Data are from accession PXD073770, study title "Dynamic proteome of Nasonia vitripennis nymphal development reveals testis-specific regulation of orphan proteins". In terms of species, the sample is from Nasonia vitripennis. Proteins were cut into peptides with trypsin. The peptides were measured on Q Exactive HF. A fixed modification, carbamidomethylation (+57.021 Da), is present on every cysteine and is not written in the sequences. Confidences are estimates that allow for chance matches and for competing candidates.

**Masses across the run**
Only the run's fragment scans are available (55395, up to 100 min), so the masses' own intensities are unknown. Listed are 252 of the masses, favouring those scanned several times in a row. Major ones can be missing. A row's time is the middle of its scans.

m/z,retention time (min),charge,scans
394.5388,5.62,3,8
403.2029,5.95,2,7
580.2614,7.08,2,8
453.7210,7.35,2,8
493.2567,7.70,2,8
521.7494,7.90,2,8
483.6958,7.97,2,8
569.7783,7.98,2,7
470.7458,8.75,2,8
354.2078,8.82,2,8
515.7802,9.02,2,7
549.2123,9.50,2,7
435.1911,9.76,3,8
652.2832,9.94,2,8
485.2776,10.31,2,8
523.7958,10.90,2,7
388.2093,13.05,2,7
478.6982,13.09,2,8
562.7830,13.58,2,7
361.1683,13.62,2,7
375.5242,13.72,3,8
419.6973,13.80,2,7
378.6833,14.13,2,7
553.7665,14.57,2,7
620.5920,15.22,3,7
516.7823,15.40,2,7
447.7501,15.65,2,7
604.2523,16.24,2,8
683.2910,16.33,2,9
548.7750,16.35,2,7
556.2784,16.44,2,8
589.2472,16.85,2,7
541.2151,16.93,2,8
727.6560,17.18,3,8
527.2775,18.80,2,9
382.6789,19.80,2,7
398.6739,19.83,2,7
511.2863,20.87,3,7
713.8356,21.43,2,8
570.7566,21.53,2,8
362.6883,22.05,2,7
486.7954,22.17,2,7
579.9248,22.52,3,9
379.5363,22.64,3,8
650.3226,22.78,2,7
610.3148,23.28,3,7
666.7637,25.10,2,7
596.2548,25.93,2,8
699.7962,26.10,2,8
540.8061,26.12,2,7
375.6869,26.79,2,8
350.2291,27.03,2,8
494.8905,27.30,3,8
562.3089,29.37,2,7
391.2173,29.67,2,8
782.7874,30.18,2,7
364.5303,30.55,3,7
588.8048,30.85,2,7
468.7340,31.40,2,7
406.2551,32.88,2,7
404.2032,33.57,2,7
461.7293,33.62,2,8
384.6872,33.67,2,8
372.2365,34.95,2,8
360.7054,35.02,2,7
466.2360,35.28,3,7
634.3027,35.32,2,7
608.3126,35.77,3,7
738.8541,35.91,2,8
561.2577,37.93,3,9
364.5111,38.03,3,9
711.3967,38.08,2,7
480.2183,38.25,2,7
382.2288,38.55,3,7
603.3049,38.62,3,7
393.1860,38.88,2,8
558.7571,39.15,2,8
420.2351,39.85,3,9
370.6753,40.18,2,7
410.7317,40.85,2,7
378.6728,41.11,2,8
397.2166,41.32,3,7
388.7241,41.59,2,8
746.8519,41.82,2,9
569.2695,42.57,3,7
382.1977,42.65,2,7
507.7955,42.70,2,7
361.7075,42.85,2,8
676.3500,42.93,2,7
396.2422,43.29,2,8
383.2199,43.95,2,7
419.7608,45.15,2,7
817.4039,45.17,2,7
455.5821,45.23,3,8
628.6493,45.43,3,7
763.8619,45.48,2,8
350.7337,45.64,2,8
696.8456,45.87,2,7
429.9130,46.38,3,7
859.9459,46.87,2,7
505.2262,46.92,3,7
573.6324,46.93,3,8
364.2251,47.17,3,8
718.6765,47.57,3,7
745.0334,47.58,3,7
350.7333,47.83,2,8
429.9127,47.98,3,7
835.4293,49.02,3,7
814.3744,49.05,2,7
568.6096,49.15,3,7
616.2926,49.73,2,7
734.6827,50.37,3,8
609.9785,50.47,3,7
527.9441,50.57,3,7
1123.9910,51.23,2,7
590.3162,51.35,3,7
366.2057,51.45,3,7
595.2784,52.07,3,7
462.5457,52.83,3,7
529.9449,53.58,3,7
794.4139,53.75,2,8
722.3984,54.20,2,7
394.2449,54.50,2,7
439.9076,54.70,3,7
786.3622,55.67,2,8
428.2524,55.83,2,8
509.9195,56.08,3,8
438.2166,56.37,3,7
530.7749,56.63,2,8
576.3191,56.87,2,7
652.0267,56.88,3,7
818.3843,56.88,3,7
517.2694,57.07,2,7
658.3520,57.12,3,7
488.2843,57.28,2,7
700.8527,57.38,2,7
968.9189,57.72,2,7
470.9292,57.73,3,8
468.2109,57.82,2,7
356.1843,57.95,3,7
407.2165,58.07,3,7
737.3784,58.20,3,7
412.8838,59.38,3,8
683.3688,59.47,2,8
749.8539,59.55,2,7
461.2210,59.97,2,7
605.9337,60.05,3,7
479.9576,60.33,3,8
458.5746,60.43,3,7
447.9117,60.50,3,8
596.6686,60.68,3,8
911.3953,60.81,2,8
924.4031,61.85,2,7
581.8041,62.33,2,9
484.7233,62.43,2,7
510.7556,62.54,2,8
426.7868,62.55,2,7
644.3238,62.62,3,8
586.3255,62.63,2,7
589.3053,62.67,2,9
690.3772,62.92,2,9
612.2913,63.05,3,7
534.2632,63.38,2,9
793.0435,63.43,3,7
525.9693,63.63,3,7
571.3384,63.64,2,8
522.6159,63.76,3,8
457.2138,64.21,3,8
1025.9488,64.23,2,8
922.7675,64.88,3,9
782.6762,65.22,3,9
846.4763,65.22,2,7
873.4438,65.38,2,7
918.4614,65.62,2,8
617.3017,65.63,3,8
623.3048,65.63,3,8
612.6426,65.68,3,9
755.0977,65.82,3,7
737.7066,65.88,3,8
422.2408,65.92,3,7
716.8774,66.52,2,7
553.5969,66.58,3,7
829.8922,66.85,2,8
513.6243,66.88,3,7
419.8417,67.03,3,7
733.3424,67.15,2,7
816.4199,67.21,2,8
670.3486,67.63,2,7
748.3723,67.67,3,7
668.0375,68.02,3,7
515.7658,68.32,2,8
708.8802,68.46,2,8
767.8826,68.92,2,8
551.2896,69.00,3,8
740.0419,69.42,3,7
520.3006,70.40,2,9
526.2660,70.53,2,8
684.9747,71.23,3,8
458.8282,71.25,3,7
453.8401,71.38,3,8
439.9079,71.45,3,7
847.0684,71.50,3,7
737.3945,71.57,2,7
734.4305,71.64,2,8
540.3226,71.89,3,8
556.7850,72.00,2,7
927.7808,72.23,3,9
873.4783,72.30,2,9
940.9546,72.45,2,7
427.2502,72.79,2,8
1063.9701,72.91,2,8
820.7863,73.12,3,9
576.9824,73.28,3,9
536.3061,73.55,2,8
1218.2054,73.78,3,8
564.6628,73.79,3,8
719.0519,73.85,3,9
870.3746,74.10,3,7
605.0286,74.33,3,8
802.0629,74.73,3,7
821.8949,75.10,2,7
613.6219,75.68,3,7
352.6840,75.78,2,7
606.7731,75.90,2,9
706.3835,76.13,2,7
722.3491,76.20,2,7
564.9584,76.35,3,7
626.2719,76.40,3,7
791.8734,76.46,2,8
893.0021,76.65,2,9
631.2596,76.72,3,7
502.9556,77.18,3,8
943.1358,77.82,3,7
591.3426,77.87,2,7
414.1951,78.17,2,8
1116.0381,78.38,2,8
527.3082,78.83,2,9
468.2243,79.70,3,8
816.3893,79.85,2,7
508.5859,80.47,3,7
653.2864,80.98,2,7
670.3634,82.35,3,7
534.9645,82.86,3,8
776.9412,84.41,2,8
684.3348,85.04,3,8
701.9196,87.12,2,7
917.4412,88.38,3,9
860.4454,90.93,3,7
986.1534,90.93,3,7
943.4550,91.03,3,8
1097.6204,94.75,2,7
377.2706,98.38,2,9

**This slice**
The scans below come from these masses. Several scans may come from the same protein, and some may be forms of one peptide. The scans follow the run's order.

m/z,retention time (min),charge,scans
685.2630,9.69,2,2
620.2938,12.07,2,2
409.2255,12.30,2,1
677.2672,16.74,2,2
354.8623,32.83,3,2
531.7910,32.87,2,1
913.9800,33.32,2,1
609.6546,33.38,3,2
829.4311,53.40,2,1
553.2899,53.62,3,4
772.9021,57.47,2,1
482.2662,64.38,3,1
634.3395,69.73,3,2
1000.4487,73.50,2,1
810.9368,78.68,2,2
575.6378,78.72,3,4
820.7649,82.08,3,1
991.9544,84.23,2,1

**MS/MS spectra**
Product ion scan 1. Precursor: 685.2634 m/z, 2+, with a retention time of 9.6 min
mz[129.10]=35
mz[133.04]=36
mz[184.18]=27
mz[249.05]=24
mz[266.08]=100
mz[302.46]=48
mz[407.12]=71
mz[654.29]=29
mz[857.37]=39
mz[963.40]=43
Best match: SGM[Oxidation]DPKPQSCCS [90%]
Protein: thioredoxin-disulfide reductase (NADPH) (A0A7M7J5Q8)
Peak annotations:
- 266.08: y_2
- 963.40: y_8
- 407.12: b_4
- 857.37: b_8
- 133.04: Imm-C(cam)

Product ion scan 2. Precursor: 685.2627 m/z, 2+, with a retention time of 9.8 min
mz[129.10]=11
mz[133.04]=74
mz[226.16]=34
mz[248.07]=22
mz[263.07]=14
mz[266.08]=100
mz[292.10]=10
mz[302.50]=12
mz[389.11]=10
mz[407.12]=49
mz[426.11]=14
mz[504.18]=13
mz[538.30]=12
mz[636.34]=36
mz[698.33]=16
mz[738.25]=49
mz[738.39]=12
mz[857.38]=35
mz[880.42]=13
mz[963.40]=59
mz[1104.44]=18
Same precursor as scan 1 and at about the same time. Shared peaks include scan 1's b_4, b_8, y_2 and y_8.
Best match: SGM[Oxidation]DPKPQSCCS [99%]
Protein: thioredoxin-disulfide reductase (NADPH) (A0A7M7J5Q8)
Peak annotations:
- 266.08: y_2
- 426.11: y_3
- 738.25: y_6
- 963.40: y_8
- 292.10: b_3
- 407.12: b_4
- 504.18: b_5
- 857.38: b_8
- 1104.44: b_10
- 248.07: y_2-H2O
- 389.11: b_4-H2O
- 226.16: int PK
- 263.07: int M[Oxidation]D
- 538.30: int PKPQS
- 698.33: int PKPQSC
- 133.04: Imm-C(cam)

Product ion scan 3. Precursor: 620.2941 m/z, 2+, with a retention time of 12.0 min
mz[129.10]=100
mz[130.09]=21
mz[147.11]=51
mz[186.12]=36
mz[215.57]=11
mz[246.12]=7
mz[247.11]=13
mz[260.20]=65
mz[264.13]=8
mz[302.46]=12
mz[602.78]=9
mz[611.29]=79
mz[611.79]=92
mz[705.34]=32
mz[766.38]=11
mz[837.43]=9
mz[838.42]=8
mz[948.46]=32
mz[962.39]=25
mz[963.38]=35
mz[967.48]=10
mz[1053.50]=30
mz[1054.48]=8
Best match: no peptide assigned

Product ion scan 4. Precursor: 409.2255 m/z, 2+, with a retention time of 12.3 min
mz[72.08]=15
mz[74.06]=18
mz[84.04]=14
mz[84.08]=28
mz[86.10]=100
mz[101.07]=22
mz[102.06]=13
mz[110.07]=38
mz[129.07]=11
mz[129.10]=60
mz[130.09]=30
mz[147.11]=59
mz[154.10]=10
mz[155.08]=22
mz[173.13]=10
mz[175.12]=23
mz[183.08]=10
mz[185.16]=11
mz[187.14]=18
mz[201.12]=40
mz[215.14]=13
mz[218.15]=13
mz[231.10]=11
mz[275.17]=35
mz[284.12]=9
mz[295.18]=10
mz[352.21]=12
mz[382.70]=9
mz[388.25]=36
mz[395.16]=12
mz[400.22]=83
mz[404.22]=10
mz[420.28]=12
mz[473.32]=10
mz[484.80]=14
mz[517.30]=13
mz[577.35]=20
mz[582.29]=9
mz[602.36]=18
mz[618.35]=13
Best match: QATELGAK [99%]
Protein: thioredoxin-disulfide reductase (NADPH) (A0A7M7J5Q8)
Peak annotations:
- 147.11: y_1
- 218.15: y_2
- 275.17: y_3
- 388.25: y_4
- 517.30: y_5
- 618.35: y_6
- 129.10: y_1-H2O
- 130.09: y_1-NH3
- 201.12: y_2-NH3
- 183.08: b_2-NH3
- 284.12: b_3-NH3
- 582.29: b_6-H2O
- 101.07: a_1
- 400.22: p-H2O++
- 129.07: int GA
- 231.10: int TE
- 74.06: Imm-T
- 84.04: Imm-E-H2O
- 84.08: Imm-K-NH3
- 86.10: Imm-L/I
- 102.06: Imm-E

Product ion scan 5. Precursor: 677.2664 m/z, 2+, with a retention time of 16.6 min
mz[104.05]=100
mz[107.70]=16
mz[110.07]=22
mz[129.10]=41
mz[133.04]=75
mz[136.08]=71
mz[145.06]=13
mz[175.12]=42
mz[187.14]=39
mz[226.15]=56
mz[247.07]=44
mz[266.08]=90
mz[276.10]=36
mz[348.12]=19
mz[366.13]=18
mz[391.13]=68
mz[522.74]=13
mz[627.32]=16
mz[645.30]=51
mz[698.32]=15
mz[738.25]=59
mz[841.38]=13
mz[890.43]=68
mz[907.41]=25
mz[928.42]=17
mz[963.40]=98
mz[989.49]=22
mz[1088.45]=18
Compared with scan 2, the neutral mass is about 15.99 Da lighter. The peaks in common include that scan's y_2, y_6 and y_8. Shifted by that mass: that scan's b_3 to 276.10, b_4 to 391.13, b_8 to 841.38, b_10 to 1088.45.
Best match: SGMDPKPQSCCS [99%]
Protein: thioredoxin-disulfide reductase (NADPH) (A0A7M7J5Q8)
Peak annotations:
- 266.08: y_2
- 738.25: y_6
- 963.40: y_8
- 145.06: b_2
- 276.10: b_3
- 391.13: b_4
- 841.38: b_8
- 928.42: b_9
- 1088.45: b_10
- 226.15: int PK
- 247.07: int MD
- 698.32: int PKPQSC
- 104.05: Imm-M
- 133.04: Imm-C(cam)

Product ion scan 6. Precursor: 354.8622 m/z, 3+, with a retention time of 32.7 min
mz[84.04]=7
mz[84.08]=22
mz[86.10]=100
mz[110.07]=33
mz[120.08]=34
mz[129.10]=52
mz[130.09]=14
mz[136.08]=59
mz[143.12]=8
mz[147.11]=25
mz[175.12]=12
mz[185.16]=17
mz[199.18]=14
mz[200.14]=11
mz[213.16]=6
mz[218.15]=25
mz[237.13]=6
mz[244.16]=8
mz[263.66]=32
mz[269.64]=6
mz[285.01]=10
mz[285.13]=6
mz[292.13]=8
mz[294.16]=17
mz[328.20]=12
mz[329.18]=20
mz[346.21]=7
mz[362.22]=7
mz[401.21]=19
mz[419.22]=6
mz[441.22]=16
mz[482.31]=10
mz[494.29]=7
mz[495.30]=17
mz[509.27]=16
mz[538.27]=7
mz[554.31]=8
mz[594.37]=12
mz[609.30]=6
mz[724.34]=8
Best match: GVHFIYQAK [99%]
Protein: thioredoxin-disulfide reductase (NADPH) (A0A7M7J5Q8)
Peak annotations:
- 147.11: y_1
- 218.15: y_2
- 346.21: y_3
- 509.27: y_4
- 294.16: b_3
- 441.22: b_4
- 554.31: b_5
- 130.09: y_1-NH3
- 200.14: y_2-H2O
- 328.20: y_3-H2O
- 329.18: y_3-NH3
- 129.10: a_2
- 237.13: int VH
- 285.13: int HF
- 292.13: int YQ
- 84.04: Imm-Q-NH3
- 84.08: Imm-K-NH3
- 86.10: Imm-L/I
- 110.07: Imm-H
- 120.08: Imm-F
- 136.08: Imm-Y

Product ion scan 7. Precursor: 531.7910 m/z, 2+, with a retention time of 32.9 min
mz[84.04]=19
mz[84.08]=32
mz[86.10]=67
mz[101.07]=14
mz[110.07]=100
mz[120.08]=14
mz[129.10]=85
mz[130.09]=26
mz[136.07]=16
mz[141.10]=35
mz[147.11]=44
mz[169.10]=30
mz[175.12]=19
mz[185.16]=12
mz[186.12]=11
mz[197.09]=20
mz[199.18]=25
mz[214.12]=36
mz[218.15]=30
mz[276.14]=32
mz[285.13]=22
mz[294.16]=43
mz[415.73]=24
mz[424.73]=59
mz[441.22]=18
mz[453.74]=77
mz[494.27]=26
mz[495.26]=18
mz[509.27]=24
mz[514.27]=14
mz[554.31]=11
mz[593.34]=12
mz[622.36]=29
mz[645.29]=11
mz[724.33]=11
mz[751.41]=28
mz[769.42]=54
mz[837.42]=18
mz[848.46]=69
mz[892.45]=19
Same neutral mass as scan 6, at another charge and at about the same time. Shared peaks include that scan's b_3, b_4, b_5, y_1, y_2 and y_4.
Best match: GVHFIYQAK [99%]
Protein: thioredoxin-disulfide reductase (NADPH) (A0A7M7J5Q8)
Peak annotations:
- 147.11: y_1
- 218.15: y_2
- 509.27: y_4
- 622.36: y_5
- 769.42: y_6
- 453.74: y_7++
- 294.16: b_3
- 441.22: b_4
- 554.31: b_5
- 130.09: y_1-NH3
- 276.14: b_3-H2O
- 129.10: a_2
- 285.13: int HF
- 84.04: Imm-Q-NH3
- 84.08: Imm-K-NH3
- 86.10: Imm-L/I
- 101.07: Imm-Q
- 110.07: Imm-H
- 120.08: Imm-F
- 136.07: Imm-Y

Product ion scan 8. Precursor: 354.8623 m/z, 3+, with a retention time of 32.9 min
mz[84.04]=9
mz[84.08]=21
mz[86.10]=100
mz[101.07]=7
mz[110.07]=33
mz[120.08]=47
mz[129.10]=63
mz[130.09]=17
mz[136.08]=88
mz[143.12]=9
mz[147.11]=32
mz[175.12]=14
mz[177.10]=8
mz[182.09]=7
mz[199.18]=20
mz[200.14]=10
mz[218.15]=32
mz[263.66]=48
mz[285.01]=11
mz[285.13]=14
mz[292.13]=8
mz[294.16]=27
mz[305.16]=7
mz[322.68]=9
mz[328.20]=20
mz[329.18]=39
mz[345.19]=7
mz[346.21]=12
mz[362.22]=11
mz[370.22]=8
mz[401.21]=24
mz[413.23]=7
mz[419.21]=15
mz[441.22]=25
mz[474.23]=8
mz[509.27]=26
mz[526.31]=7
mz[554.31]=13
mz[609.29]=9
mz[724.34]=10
The same precursor as scan 6 and at about the same time. Shared peaks include that scan's b_3, b_4, b_5, y_1, y_2, y_3 and y_4.
Best match: GVHFIYQAK [99%]
Protein: thioredoxin-disulfide reductase (NADPH) (A0A7M7J5Q8)
Peak annotations:
- 147.11: y_1
- 218.15: y_2
- 346.21: y_3
- 509.27: y_4
- 294.16: b_3
- 441.22: b_4
- 554.31: b_5
- 130.09: y_1-NH3
- 200.14: y_2-H2O
- 328.20: y_3-H2O
- 329.18: y_3-NH3
- 129.10: a_2
- 413.23: a_4
- 285.13: int HF
- 292.13: int YQ
- 84.04: Imm-Q-NH3
- 84.08: Imm-K-NH3
- 86.10: Imm-L/I
- 101.07: Imm-Q
- 110.07: Imm-H
- 120.08: Imm-F
- 136.08: Imm-Y

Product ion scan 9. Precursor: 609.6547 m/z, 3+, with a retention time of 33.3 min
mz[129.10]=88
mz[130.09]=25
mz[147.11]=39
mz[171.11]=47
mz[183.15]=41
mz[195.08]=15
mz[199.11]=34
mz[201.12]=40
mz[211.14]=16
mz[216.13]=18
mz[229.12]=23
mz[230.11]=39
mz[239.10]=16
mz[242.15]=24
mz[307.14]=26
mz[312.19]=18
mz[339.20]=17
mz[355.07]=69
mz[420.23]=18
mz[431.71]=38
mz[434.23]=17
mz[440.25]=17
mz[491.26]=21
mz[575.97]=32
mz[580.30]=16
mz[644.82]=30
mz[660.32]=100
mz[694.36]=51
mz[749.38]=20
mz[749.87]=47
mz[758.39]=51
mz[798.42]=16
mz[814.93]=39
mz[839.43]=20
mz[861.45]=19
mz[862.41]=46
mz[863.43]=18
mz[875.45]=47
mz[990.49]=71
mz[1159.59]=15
Best match: TPIQVENGLSKPESAEK [99%]
Protein: thioredoxin-disulfide reductase (NADPH) (A0A7M7J5Q8)
Peak annotations:
- 147.11: y_1
- 434.23: y_4
- 660.32: y_6
- 875.45: y_8
- 1159.59: y_11
- 580.30: y_11++
- 644.82: y_12++
- 694.36: y_13++
- 758.39: y_14++
- 814.93: y_15++
- 575.97: y_16+++
- 199.11: b_2
- 312.19: b_3
- 440.25: b_4
- 839.43: b_8
- 129.10: y_1-H2O
- 130.09: y_1-NH3
- 749.38: y_14-H2O++
- 749.87: y_14-NH3++
- 171.11: a_2
- 183.15: int PI-CO
- 201.12: int LS
- 211.14: int PI
- 216.13: int SK
- 229.12: int VE
- 242.15: int IQ
- 339.20: int PIQ
Probable co-eluting peptide: TQEEQLALCK, 2+, precursor 610.31. Ions: b_2 230.11, y_2 307.14, y_3 420.23, y_4 491.26, y_7 861.45, y_8 990.49

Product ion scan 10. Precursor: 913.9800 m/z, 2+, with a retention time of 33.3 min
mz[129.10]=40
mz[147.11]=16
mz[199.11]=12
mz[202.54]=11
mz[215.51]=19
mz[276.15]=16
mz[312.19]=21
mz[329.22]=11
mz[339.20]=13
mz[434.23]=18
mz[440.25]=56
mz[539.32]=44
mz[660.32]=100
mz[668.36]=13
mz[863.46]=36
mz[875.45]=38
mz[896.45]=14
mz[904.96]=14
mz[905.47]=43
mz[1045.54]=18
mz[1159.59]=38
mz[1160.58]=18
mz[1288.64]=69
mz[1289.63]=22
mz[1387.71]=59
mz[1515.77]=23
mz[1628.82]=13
Same neutral mass as scan 9, in a different charge state and at about the same time. Shared peaks include that scan's b_2, b_3, b_4, y_1, y_4, y_6, y_8 and y_11.
Best match: TPIQVENGLSKPESAEK [99%]
Protein: thioredoxin-disulfide reductase (NADPH) (A0A7M7J5Q8)
Peak annotations:
- 147.11: y_1
- 276.15: y_2
- 434.23: y_4
- 660.32: y_6
- 875.45: y_8
- 1045.54: y_10
- 1159.59: y_11
- 1288.64: y_12
- 1387.71: y_13
- 1515.77: y_14
- 863.46: y_16++
- 199.11: b_2
- 312.19: b_3
- 440.25: b_4
- 539.32: b_5
- 668.36: b_6
- 129.10: y_1-H2O
- 904.96: p-H2O++
- 905.47: p-NH3++
- 329.22: int LSK
- 339.20: int PIQ

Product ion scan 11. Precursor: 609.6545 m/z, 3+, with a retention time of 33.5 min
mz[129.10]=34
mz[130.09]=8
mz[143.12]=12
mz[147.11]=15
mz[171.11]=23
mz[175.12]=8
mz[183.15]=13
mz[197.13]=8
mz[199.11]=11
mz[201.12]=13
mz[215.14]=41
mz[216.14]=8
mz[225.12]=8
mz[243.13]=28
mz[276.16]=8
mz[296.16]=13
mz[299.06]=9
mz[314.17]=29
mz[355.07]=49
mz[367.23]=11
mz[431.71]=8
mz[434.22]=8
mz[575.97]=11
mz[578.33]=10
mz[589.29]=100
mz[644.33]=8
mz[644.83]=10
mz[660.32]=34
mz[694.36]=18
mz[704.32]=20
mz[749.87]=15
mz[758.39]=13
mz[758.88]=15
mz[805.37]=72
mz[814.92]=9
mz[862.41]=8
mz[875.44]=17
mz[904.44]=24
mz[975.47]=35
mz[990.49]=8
Same precursor as scan 9 and at about the same time. Shared peaks include scan 9's y_1, y_4, y_6, y_8, y_13++, y_14++, y_15++ and y_16+++.
Best match: TPIQVENGLSKPESAEK [99%]
Protein: thioredoxin-disulfide reductase (NADPH) (A0A7M7J5Q8)
Peak annotations:
- 147.11: y_1
- 434.22: y_4
- 660.32: y_6
- 875.44: y_8
- 694.36: y_13++
- 758.39: y_14++
- 814.92: y_15++
- 575.97: y_16+++
- 199.11: b_2
- 129.10: y_1-H2O
- 130.09: y_1-NH3
- 749.87: y_14-NH3++
- 171.11: a_2
- 758.88: y_14++ isotope
Probable co-eluting peptide: ELAVTDPSETR, 2+, precursor 609.30. Ions: y_1 175.12, b_2 243.13, y_2 276.16, b_3 314.17, y_5 589.29, y_6 704.32, y_7 805.37, y_8 904.44, y_9 975.47

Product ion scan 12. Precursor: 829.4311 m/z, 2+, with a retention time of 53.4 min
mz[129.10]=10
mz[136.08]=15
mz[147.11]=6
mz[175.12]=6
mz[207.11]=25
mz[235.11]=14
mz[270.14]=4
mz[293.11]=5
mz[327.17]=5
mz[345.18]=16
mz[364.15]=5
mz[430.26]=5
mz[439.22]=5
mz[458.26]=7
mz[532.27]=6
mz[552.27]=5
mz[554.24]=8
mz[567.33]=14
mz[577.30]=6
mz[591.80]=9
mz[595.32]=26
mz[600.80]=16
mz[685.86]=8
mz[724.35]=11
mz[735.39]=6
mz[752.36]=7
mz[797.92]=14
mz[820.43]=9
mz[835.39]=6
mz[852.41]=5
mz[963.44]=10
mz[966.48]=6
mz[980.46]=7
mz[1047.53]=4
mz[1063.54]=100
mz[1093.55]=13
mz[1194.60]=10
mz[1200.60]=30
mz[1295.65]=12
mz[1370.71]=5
Best match: STVGIHPTIAEEFTR [99%]
Protein: thioredoxin-disulfide reductase (NADPH) (A0A7M7J5Q8)
Peak annotations:
- 175.12: y_1
- 552.27: y_4
- 752.36: y_6
- 966.48: y_8
- 1063.54: y_9
- 532.27: y_9++
- 1200.60: y_10
- 600.80: y_10++
- 1370.71: y_12
- 685.86: y_12++
- 735.39: y_13++
- 345.18: b_4
- 458.26: b_5
- 595.32: b_6
- 591.80: y_10-H2O++
- 270.14: b_3-H2O
- 327.17: b_4-H2O
- 577.30: b_6-H2O
- 430.26: a_5
- 567.33: a_6
- 820.43: p-H2O++
Probable co-eluting peptide: AYETTLQQGLDYEK, 2+, precursor 829.90. Ions: y_1 147.11, b_2 235.11, b_3 364.15, y_3 439.22, y_4 554.24, y_6 724.35, y_7 852.41, y_9 1093.55, y_10 1194.60, y_11 1295.65

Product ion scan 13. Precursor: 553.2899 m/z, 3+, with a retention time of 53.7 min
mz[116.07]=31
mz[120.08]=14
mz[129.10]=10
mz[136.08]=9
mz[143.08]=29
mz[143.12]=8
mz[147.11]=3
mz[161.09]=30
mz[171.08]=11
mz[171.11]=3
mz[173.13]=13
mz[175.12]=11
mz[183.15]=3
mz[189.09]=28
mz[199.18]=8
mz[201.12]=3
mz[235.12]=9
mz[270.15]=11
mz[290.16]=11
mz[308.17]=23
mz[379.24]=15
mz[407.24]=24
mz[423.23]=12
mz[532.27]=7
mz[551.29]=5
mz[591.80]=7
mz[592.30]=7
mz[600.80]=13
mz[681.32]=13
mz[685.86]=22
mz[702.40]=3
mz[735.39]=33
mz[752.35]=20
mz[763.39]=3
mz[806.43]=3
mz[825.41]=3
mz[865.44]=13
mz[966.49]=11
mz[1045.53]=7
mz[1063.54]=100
Same neutral mass as scan 12, in a different charge state and at about the same time. Recurring here: scan 12's y_1, y_6, y_8, y_9, y_9++, y_10++, y_12++ and y_13++.
Best match: STVGIHPTIAEEFTR [99%]
Protein: thioredoxin-disulfide reductase (NADPH) (A0A7M7J5Q8)
Peak annotations:
- 175.12: y_1
- 423.23: y_3
- 681.32: y_5
- 752.35: y_6
- 865.44: y_7
- 966.49: y_8
- 1063.54: y_9
- 532.27: y_9++
- 600.80: y_10++
- 685.86: y_12++
- 735.39: y_13++
- 189.09: b_2
- 1045.53: y_9-H2O
- 591.80: y_10-H2O++
- 171.08: b_2-H2O
- 270.15: b_3-H2O
- 161.09: a_2
- 143.12: int GI-CO
- 171.11: int GI
- 173.13: int TV-CO
- 201.12: int TV
- 235.12: int HP
- 308.17: int GIH
- 407.24: int VGIH
- 120.08: Imm-F
- 592.30: y_10-H2O++ isotope

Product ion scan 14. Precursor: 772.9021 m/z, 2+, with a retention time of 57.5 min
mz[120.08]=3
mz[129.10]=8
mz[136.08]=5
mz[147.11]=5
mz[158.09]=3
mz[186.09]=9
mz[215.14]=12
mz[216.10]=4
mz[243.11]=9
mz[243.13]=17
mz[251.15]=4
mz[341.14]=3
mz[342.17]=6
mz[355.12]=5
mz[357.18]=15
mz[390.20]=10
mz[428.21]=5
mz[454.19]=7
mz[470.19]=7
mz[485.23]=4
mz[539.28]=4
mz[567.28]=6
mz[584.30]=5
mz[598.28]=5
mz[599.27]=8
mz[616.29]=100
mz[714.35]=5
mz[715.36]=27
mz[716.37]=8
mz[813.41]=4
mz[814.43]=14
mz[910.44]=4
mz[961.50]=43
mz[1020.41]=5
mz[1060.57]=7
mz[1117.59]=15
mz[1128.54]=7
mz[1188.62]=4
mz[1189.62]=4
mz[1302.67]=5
Best match: LENAGVFVVPENEK [99%]
Protein: thioredoxin-disulfide reductase (NADPH) (A0A7M7J5Q8)
Peak annotations:
- 147.11: y_1
- 390.20: y_3
- 616.29: y_5
- 715.36: y_6
- 814.43: y_7
- 961.50: y_8
- 1060.57: y_9
- 1117.59: y_10
- 1188.62: y_11
- 1302.67: y_12
- 243.13: b_2
- 357.18: b_3
- 428.21: b_4
- 485.23: b_5
- 584.30: b_6
- 129.10: y_1-H2O
- 598.28: y_5-H2O
- 599.27: y_5-NH3
- 567.28: b_6-NH3
- 714.35: b_7-NH3
- 813.41: b_8-NH3
- 215.14: a_2
- 158.09: int NA-CO
- 186.09: int NA
- 243.11: int NAG
- 341.14: int PEN
- 342.17: int NAGV
- 470.19: int PENE
- 120.08: Imm-F
- 1189.62: y_11 isotope

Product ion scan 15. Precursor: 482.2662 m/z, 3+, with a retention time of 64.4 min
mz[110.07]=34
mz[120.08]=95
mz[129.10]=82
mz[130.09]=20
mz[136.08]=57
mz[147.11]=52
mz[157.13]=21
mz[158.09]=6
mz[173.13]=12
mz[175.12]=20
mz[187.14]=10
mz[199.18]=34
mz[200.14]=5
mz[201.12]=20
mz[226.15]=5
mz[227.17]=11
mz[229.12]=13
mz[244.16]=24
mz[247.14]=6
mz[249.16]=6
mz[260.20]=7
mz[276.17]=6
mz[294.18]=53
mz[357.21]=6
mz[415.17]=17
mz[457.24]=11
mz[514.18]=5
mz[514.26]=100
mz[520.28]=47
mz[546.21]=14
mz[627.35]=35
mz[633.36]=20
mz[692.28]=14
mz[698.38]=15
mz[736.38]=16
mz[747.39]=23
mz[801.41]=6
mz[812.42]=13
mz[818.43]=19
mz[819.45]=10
Best match: KVEYINALGYFK [99%]
Protein: thioredoxin-disulfide reductase (NADPH) (A0A7M7J5Q8)
Peak annotations:
- 147.11: y_1
- 294.18: y_2
- 457.24: y_3
- 514.26: y_4
- 627.35: y_5
- 698.38: y_6
- 812.42: y_7
- 357.21: b_3
- 520.28: b_4
- 633.36: b_5
- 747.39: b_6
- 818.43: b_7
- 129.10: y_1-H2O
- 130.09: y_1-NH3
- 276.17: y_2-H2O
- 801.41: b_7-NH3
- 201.12: int VE-CO
- 229.12: int VE
- 120.08: Imm-F
- 136.08: Imm-Y

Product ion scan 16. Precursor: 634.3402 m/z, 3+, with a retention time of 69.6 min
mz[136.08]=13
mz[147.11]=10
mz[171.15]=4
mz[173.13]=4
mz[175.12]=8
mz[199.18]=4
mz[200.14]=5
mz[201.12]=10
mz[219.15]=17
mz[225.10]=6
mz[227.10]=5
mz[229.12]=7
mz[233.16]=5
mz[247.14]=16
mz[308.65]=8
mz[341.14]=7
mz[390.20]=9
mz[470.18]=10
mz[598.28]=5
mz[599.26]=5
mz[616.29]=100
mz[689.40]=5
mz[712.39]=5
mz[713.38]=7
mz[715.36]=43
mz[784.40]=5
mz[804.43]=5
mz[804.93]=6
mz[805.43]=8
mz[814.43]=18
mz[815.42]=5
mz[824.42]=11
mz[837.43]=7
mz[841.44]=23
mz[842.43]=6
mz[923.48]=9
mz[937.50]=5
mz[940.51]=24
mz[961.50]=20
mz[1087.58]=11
Compared with scan 14, this peptide measures about 356.21 Da heavier. Recurring here: scan 14's y_1, y_3, y_5, y_6, y_7 and y_8. Shifted by that mass: that scan's b_3 to 713.38 (b_6 here), b_5 to 841.44 (b_8 here), b_6 to 940.51 (b_9 here).
Best match: DLKLENAGVFVVPENEK [99%]
Protein: thioredoxin-disulfide reductase (NADPH) (A0A7M7J5Q8)
Peak annotations:
- 147.11: y_1
- 390.20: y_3
- 616.29: y_5
- 308.65: y_5++
- 715.36: y_6
- 814.43: y_7
- 961.50: y_8
- 229.12: b_2
- 713.38: b_6
- 841.44: b_8
- 940.51: b_9
- 1087.58: b_10
- 598.28: y_5-H2O
- 599.26: y_5-NH3
- 824.42: b_8-NH3
- 923.48: b_9-NH3
- 804.43: b_15-H2O++
- 201.12: a_2
- 219.15: int VF-CO
- 227.10: int PE
- 247.14: int VF
- 341.14: int PEN
- 470.18: int PENE
- 804.93: b_15-H2O++ isotope
- 805.43: b_15-H2O++ 2nd isotope

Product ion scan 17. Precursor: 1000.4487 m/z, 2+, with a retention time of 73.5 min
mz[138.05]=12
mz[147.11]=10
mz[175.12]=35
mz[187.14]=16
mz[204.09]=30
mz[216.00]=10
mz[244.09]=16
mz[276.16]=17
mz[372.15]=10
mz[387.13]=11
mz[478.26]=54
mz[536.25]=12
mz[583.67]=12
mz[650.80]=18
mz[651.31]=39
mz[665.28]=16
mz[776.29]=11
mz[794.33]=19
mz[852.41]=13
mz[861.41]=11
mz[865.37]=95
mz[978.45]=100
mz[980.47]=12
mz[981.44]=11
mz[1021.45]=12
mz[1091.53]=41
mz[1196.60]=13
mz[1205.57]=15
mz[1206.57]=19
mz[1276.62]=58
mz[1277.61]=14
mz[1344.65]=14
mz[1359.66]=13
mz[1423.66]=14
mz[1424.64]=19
Best match: GFDQQM[Oxidation]ANIIAEEMETR isolated at M+1 [98%]
Protein: thioredoxin-disulfide reductase (NADPH) (A0A7M7J5Q8)
Peak annotations:
- 175.12: y_1
- 276.16: y_2
- 536.25: y_4
- 665.28: y_5
- 865.37: y_7
- 978.45: y_8
- 1091.53: y_9
- 1276.62: y_11
- 1423.66: y_12
- 794.33: b_7
- 1021.45: b_9
- 1205.57: b_11
- 1359.66: y_12-CH4SO
- 776.29: b_7-H2O
- 244.09: int DQ
- 1206.57: b_11 isotope

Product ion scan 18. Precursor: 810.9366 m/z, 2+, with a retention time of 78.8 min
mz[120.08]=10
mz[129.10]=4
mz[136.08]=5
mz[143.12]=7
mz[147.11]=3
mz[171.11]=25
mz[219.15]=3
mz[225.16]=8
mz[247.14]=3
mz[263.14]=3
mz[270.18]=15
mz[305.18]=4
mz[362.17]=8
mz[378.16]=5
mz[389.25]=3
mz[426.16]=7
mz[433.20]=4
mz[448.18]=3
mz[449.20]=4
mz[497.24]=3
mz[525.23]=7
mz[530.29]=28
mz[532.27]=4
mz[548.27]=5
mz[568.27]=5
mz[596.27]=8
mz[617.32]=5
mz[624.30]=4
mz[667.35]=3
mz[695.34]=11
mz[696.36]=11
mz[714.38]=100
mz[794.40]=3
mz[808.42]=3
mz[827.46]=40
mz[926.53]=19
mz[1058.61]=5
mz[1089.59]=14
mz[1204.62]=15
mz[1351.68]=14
Best match: VAVFDYVIPSPQGTK [99%]
Protein: thioredoxin-disulfide reductase (NADPH) (A0A7M7J5Q8)
Peak annotations:
- 147.11: y_1
- 305.18: y_3
- 530.29: y_5
- 617.32: y_6
- 714.38: y_7
- 827.46: y_8
- 926.53: y_9
- 1089.59: y_10
- 1204.62: y_11
- 1351.68: y_12
- 171.11: b_2
- 270.18: b_3
- 532.27: b_5
- 695.34: b_6
- 794.40: b_7
- 129.10: y_1-H2O
- 696.36: y_7-H2O
- 143.12: a_2
- 219.15: int VF-CO
- 247.14: int VF
- 263.14: int YV
- 362.17: int VFD
- 378.16: int DYV
- 426.16: int FDY
- 525.23: int VFDY
- 568.27: int PSPQGT
- 120.08: Imm-F
- 136.08: Imm-Y

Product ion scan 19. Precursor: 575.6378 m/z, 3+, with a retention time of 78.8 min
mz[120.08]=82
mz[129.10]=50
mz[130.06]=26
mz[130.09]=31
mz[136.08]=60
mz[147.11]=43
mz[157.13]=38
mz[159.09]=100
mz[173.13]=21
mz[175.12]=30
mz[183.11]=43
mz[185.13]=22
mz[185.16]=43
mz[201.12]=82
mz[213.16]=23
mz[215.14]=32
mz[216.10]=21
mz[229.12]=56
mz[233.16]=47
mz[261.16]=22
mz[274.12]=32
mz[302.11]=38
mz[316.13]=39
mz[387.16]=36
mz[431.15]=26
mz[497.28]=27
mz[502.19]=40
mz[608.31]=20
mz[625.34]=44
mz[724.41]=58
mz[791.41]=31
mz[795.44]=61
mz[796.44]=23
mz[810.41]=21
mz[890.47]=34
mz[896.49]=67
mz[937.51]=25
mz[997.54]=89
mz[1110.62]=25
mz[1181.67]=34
Best match: IDWEALTTAVQNHVK [99%]
Protein: thioredoxin-disulfide reductase (NADPH) (A0A7M7J5Q8)
Peak annotations:
- 147.11: y_1
- 497.28: y_4
- 625.34: y_5
- 724.41: y_6
- 795.44: y_7
- 896.49: y_8
- 997.54: y_9
- 1110.62: y_10
- 1181.67: y_11
- 229.12: b_2
- 129.10: y_1-H2O
- 130.09: y_1-NH3
- 608.31: y_5-NH3
- 201.12: a_2
- 157.13: int AL-CO
- 185.13: int AL
- 215.14: int LT
- 274.12: int DW-CO
- 302.11: int DW
- 316.13: int WE
- 387.16: int WEA
- 431.15: int DWE
- 502.19: int DWEA
- 159.09: Imm-W

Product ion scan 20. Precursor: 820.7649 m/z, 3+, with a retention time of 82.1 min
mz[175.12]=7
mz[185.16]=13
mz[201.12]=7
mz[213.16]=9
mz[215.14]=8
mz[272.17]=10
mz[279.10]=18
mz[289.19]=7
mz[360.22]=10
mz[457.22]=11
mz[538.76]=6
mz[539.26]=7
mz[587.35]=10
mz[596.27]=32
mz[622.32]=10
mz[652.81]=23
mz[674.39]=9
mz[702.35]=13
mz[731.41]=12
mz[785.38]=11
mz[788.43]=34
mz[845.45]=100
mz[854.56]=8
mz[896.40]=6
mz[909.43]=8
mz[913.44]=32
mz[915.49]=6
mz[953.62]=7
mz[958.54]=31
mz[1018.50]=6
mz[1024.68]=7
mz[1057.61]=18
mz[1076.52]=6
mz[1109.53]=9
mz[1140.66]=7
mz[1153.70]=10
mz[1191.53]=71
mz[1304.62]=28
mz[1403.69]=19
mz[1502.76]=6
Best match: PPIADQYQYDLVVLGGGSGGLAAAK [99%]
Protein: a variant or close relative of thioredoxin-disulfide reductase (NADPH) (A0A7M7J5Q8)
Peak annotations:
- 289.19: y_3
- 360.22: y_4
- 587.35: y_7
- 674.39: y_8
- 731.41: y_9
- 788.43: y_10
- 845.45: y_11
- 958.54: y_12
- 1057.61: y_13
- 622.32: b_6
- 785.38: b_7
- 913.44: b_8
- 1191.53: b_10
- 1304.62: b_11
- 1403.69: b_12
- 1502.76: b_13
- 201.12: y_2-NH3
- 185.16: int LV-CO
- 213.16: int LV
- 279.10: int YD

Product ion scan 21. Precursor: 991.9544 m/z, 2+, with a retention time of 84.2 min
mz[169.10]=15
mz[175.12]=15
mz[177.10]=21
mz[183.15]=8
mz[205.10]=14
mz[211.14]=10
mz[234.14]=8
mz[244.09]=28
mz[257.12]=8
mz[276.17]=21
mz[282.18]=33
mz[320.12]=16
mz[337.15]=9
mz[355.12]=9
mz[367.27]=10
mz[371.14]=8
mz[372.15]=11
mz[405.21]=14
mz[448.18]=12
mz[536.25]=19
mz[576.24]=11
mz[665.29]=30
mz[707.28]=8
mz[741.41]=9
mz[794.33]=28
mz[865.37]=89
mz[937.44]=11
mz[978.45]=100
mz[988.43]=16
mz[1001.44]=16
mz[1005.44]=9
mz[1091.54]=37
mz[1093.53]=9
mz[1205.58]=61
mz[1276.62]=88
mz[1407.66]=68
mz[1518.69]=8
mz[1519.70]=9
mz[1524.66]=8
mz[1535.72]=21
Best match: GFDQQMANIIAEEMETR [99%]
Protein: thioredoxin-disulfide reductase (NADPH) (A0A7M7J5Q8)
Peak annotations:
- 175.12: y_1
- 276.17: y_2
- 405.21: y_3
- 536.25: y_4
- 665.29: y_5
- 794.33: y_6
- 865.37: y_7
- 978.45: y_8
- 1091.54: y_9
- 1205.58: y_10
- 1276.62: y_11
- 1407.66: y_12
- 1535.72: y_13
- 205.10: b_2
- 320.12: b_3
- 448.18: b_4
- 576.24: b_5
- 707.28: b_6
- 1005.44: b_9
- 1518.69: y_13-NH3
- 988.43: b_9-NH3
- 177.10: a_2
- 244.09: int DQ
- 257.12: int QQ
- 372.15: int DQQ
- 1519.70: y_13-NH3 isotope

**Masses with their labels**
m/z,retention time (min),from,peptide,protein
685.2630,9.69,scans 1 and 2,SGM[Oxidation]DPKPQSCCS,thioredoxin-disulfide reductase (NADPH) (A0A7M7J5Q8)
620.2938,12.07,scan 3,unknown,-
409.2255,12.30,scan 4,QATELGAK,thioredoxin-disulfide reductase (NADPH) (A0A7M7J5Q8)
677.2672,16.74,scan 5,SGMDPKPQSCCS,thioredoxin-disulfide reductase (NADPH) (A0A7M7J5Q8)
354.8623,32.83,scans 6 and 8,GVHFIYQAK,thioredoxin-disulfide reductase (NADPH) (A0A7M7J5Q8)
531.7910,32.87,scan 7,GVHFIYQAK,thioredoxin-disulfide reductase (NADPH) (A0A7M7J5Q8)
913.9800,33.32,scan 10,TPIQVENGLSKPESAEK,thioredoxin-disulfide reductase (NADPH) (A0A7M7J5Q8)
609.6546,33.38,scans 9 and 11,TPIQVENGLSKPESAEK,thioredoxin-disulfide reductase (NADPH) (A0A7M7J5Q8)
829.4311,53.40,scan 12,STVGIHPTIAEEFTR,thioredoxin-disulfide reductase (NADPH) (A0A7M7J5Q8)
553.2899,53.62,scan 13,STVGIHPTIAEEFTR,thioredoxin-disulfide reductase (NADPH) (A0A7M7J5Q8)
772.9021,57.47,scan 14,LENAGVFVVPENEK,thioredoxin-disulfide reductase (NADPH) (A0A7M7J5Q8)
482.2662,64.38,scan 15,KVEYINALGYFK,thioredoxin-disulfide reductase (NADPH) (A0A7M7J5Q8)
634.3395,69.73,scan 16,DLKLENAGVFVVPENEK,thioredoxin-disulfide reductase (NADPH) (A0A7M7J5Q8)
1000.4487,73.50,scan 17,GFDQQM[Oxidation]ANIIAEEMETR isolated at M+1,thioredoxin-disulfide reductase (NADPH) (A0A7M7J5Q8)
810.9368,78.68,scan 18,VAVFDYVIPSPQGTK,thioredoxin-disulfide reductase (NADPH) (A0A7M7J5Q8)
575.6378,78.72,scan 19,IDWEALTTAVQNHVK,thioredoxin-disulfide reductase (NADPH) (A0A7M7J5Q8)
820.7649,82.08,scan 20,PPIADQYQYDLVVLGGGSGGLAAAK,a variant or close relative of thioredoxin-disulfide reductase (NADPH) (A0A7M7J5Q8)
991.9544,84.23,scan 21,GFDQQMANIIAEEMETR,thioredoxin-disulfide reductase (NADPH) (A0A7M7J5Q8)

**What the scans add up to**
- Scans 1, 2, 4, 5, 6, 7, 8, 9, 10, 11, 12, 13, 14, 15, 16, 17, 18, 19, 20 and 21: 12 peptides of thioredoxin-disulfide reductase (NADPH) (A0A7M7J5Q8) or of its close relatives.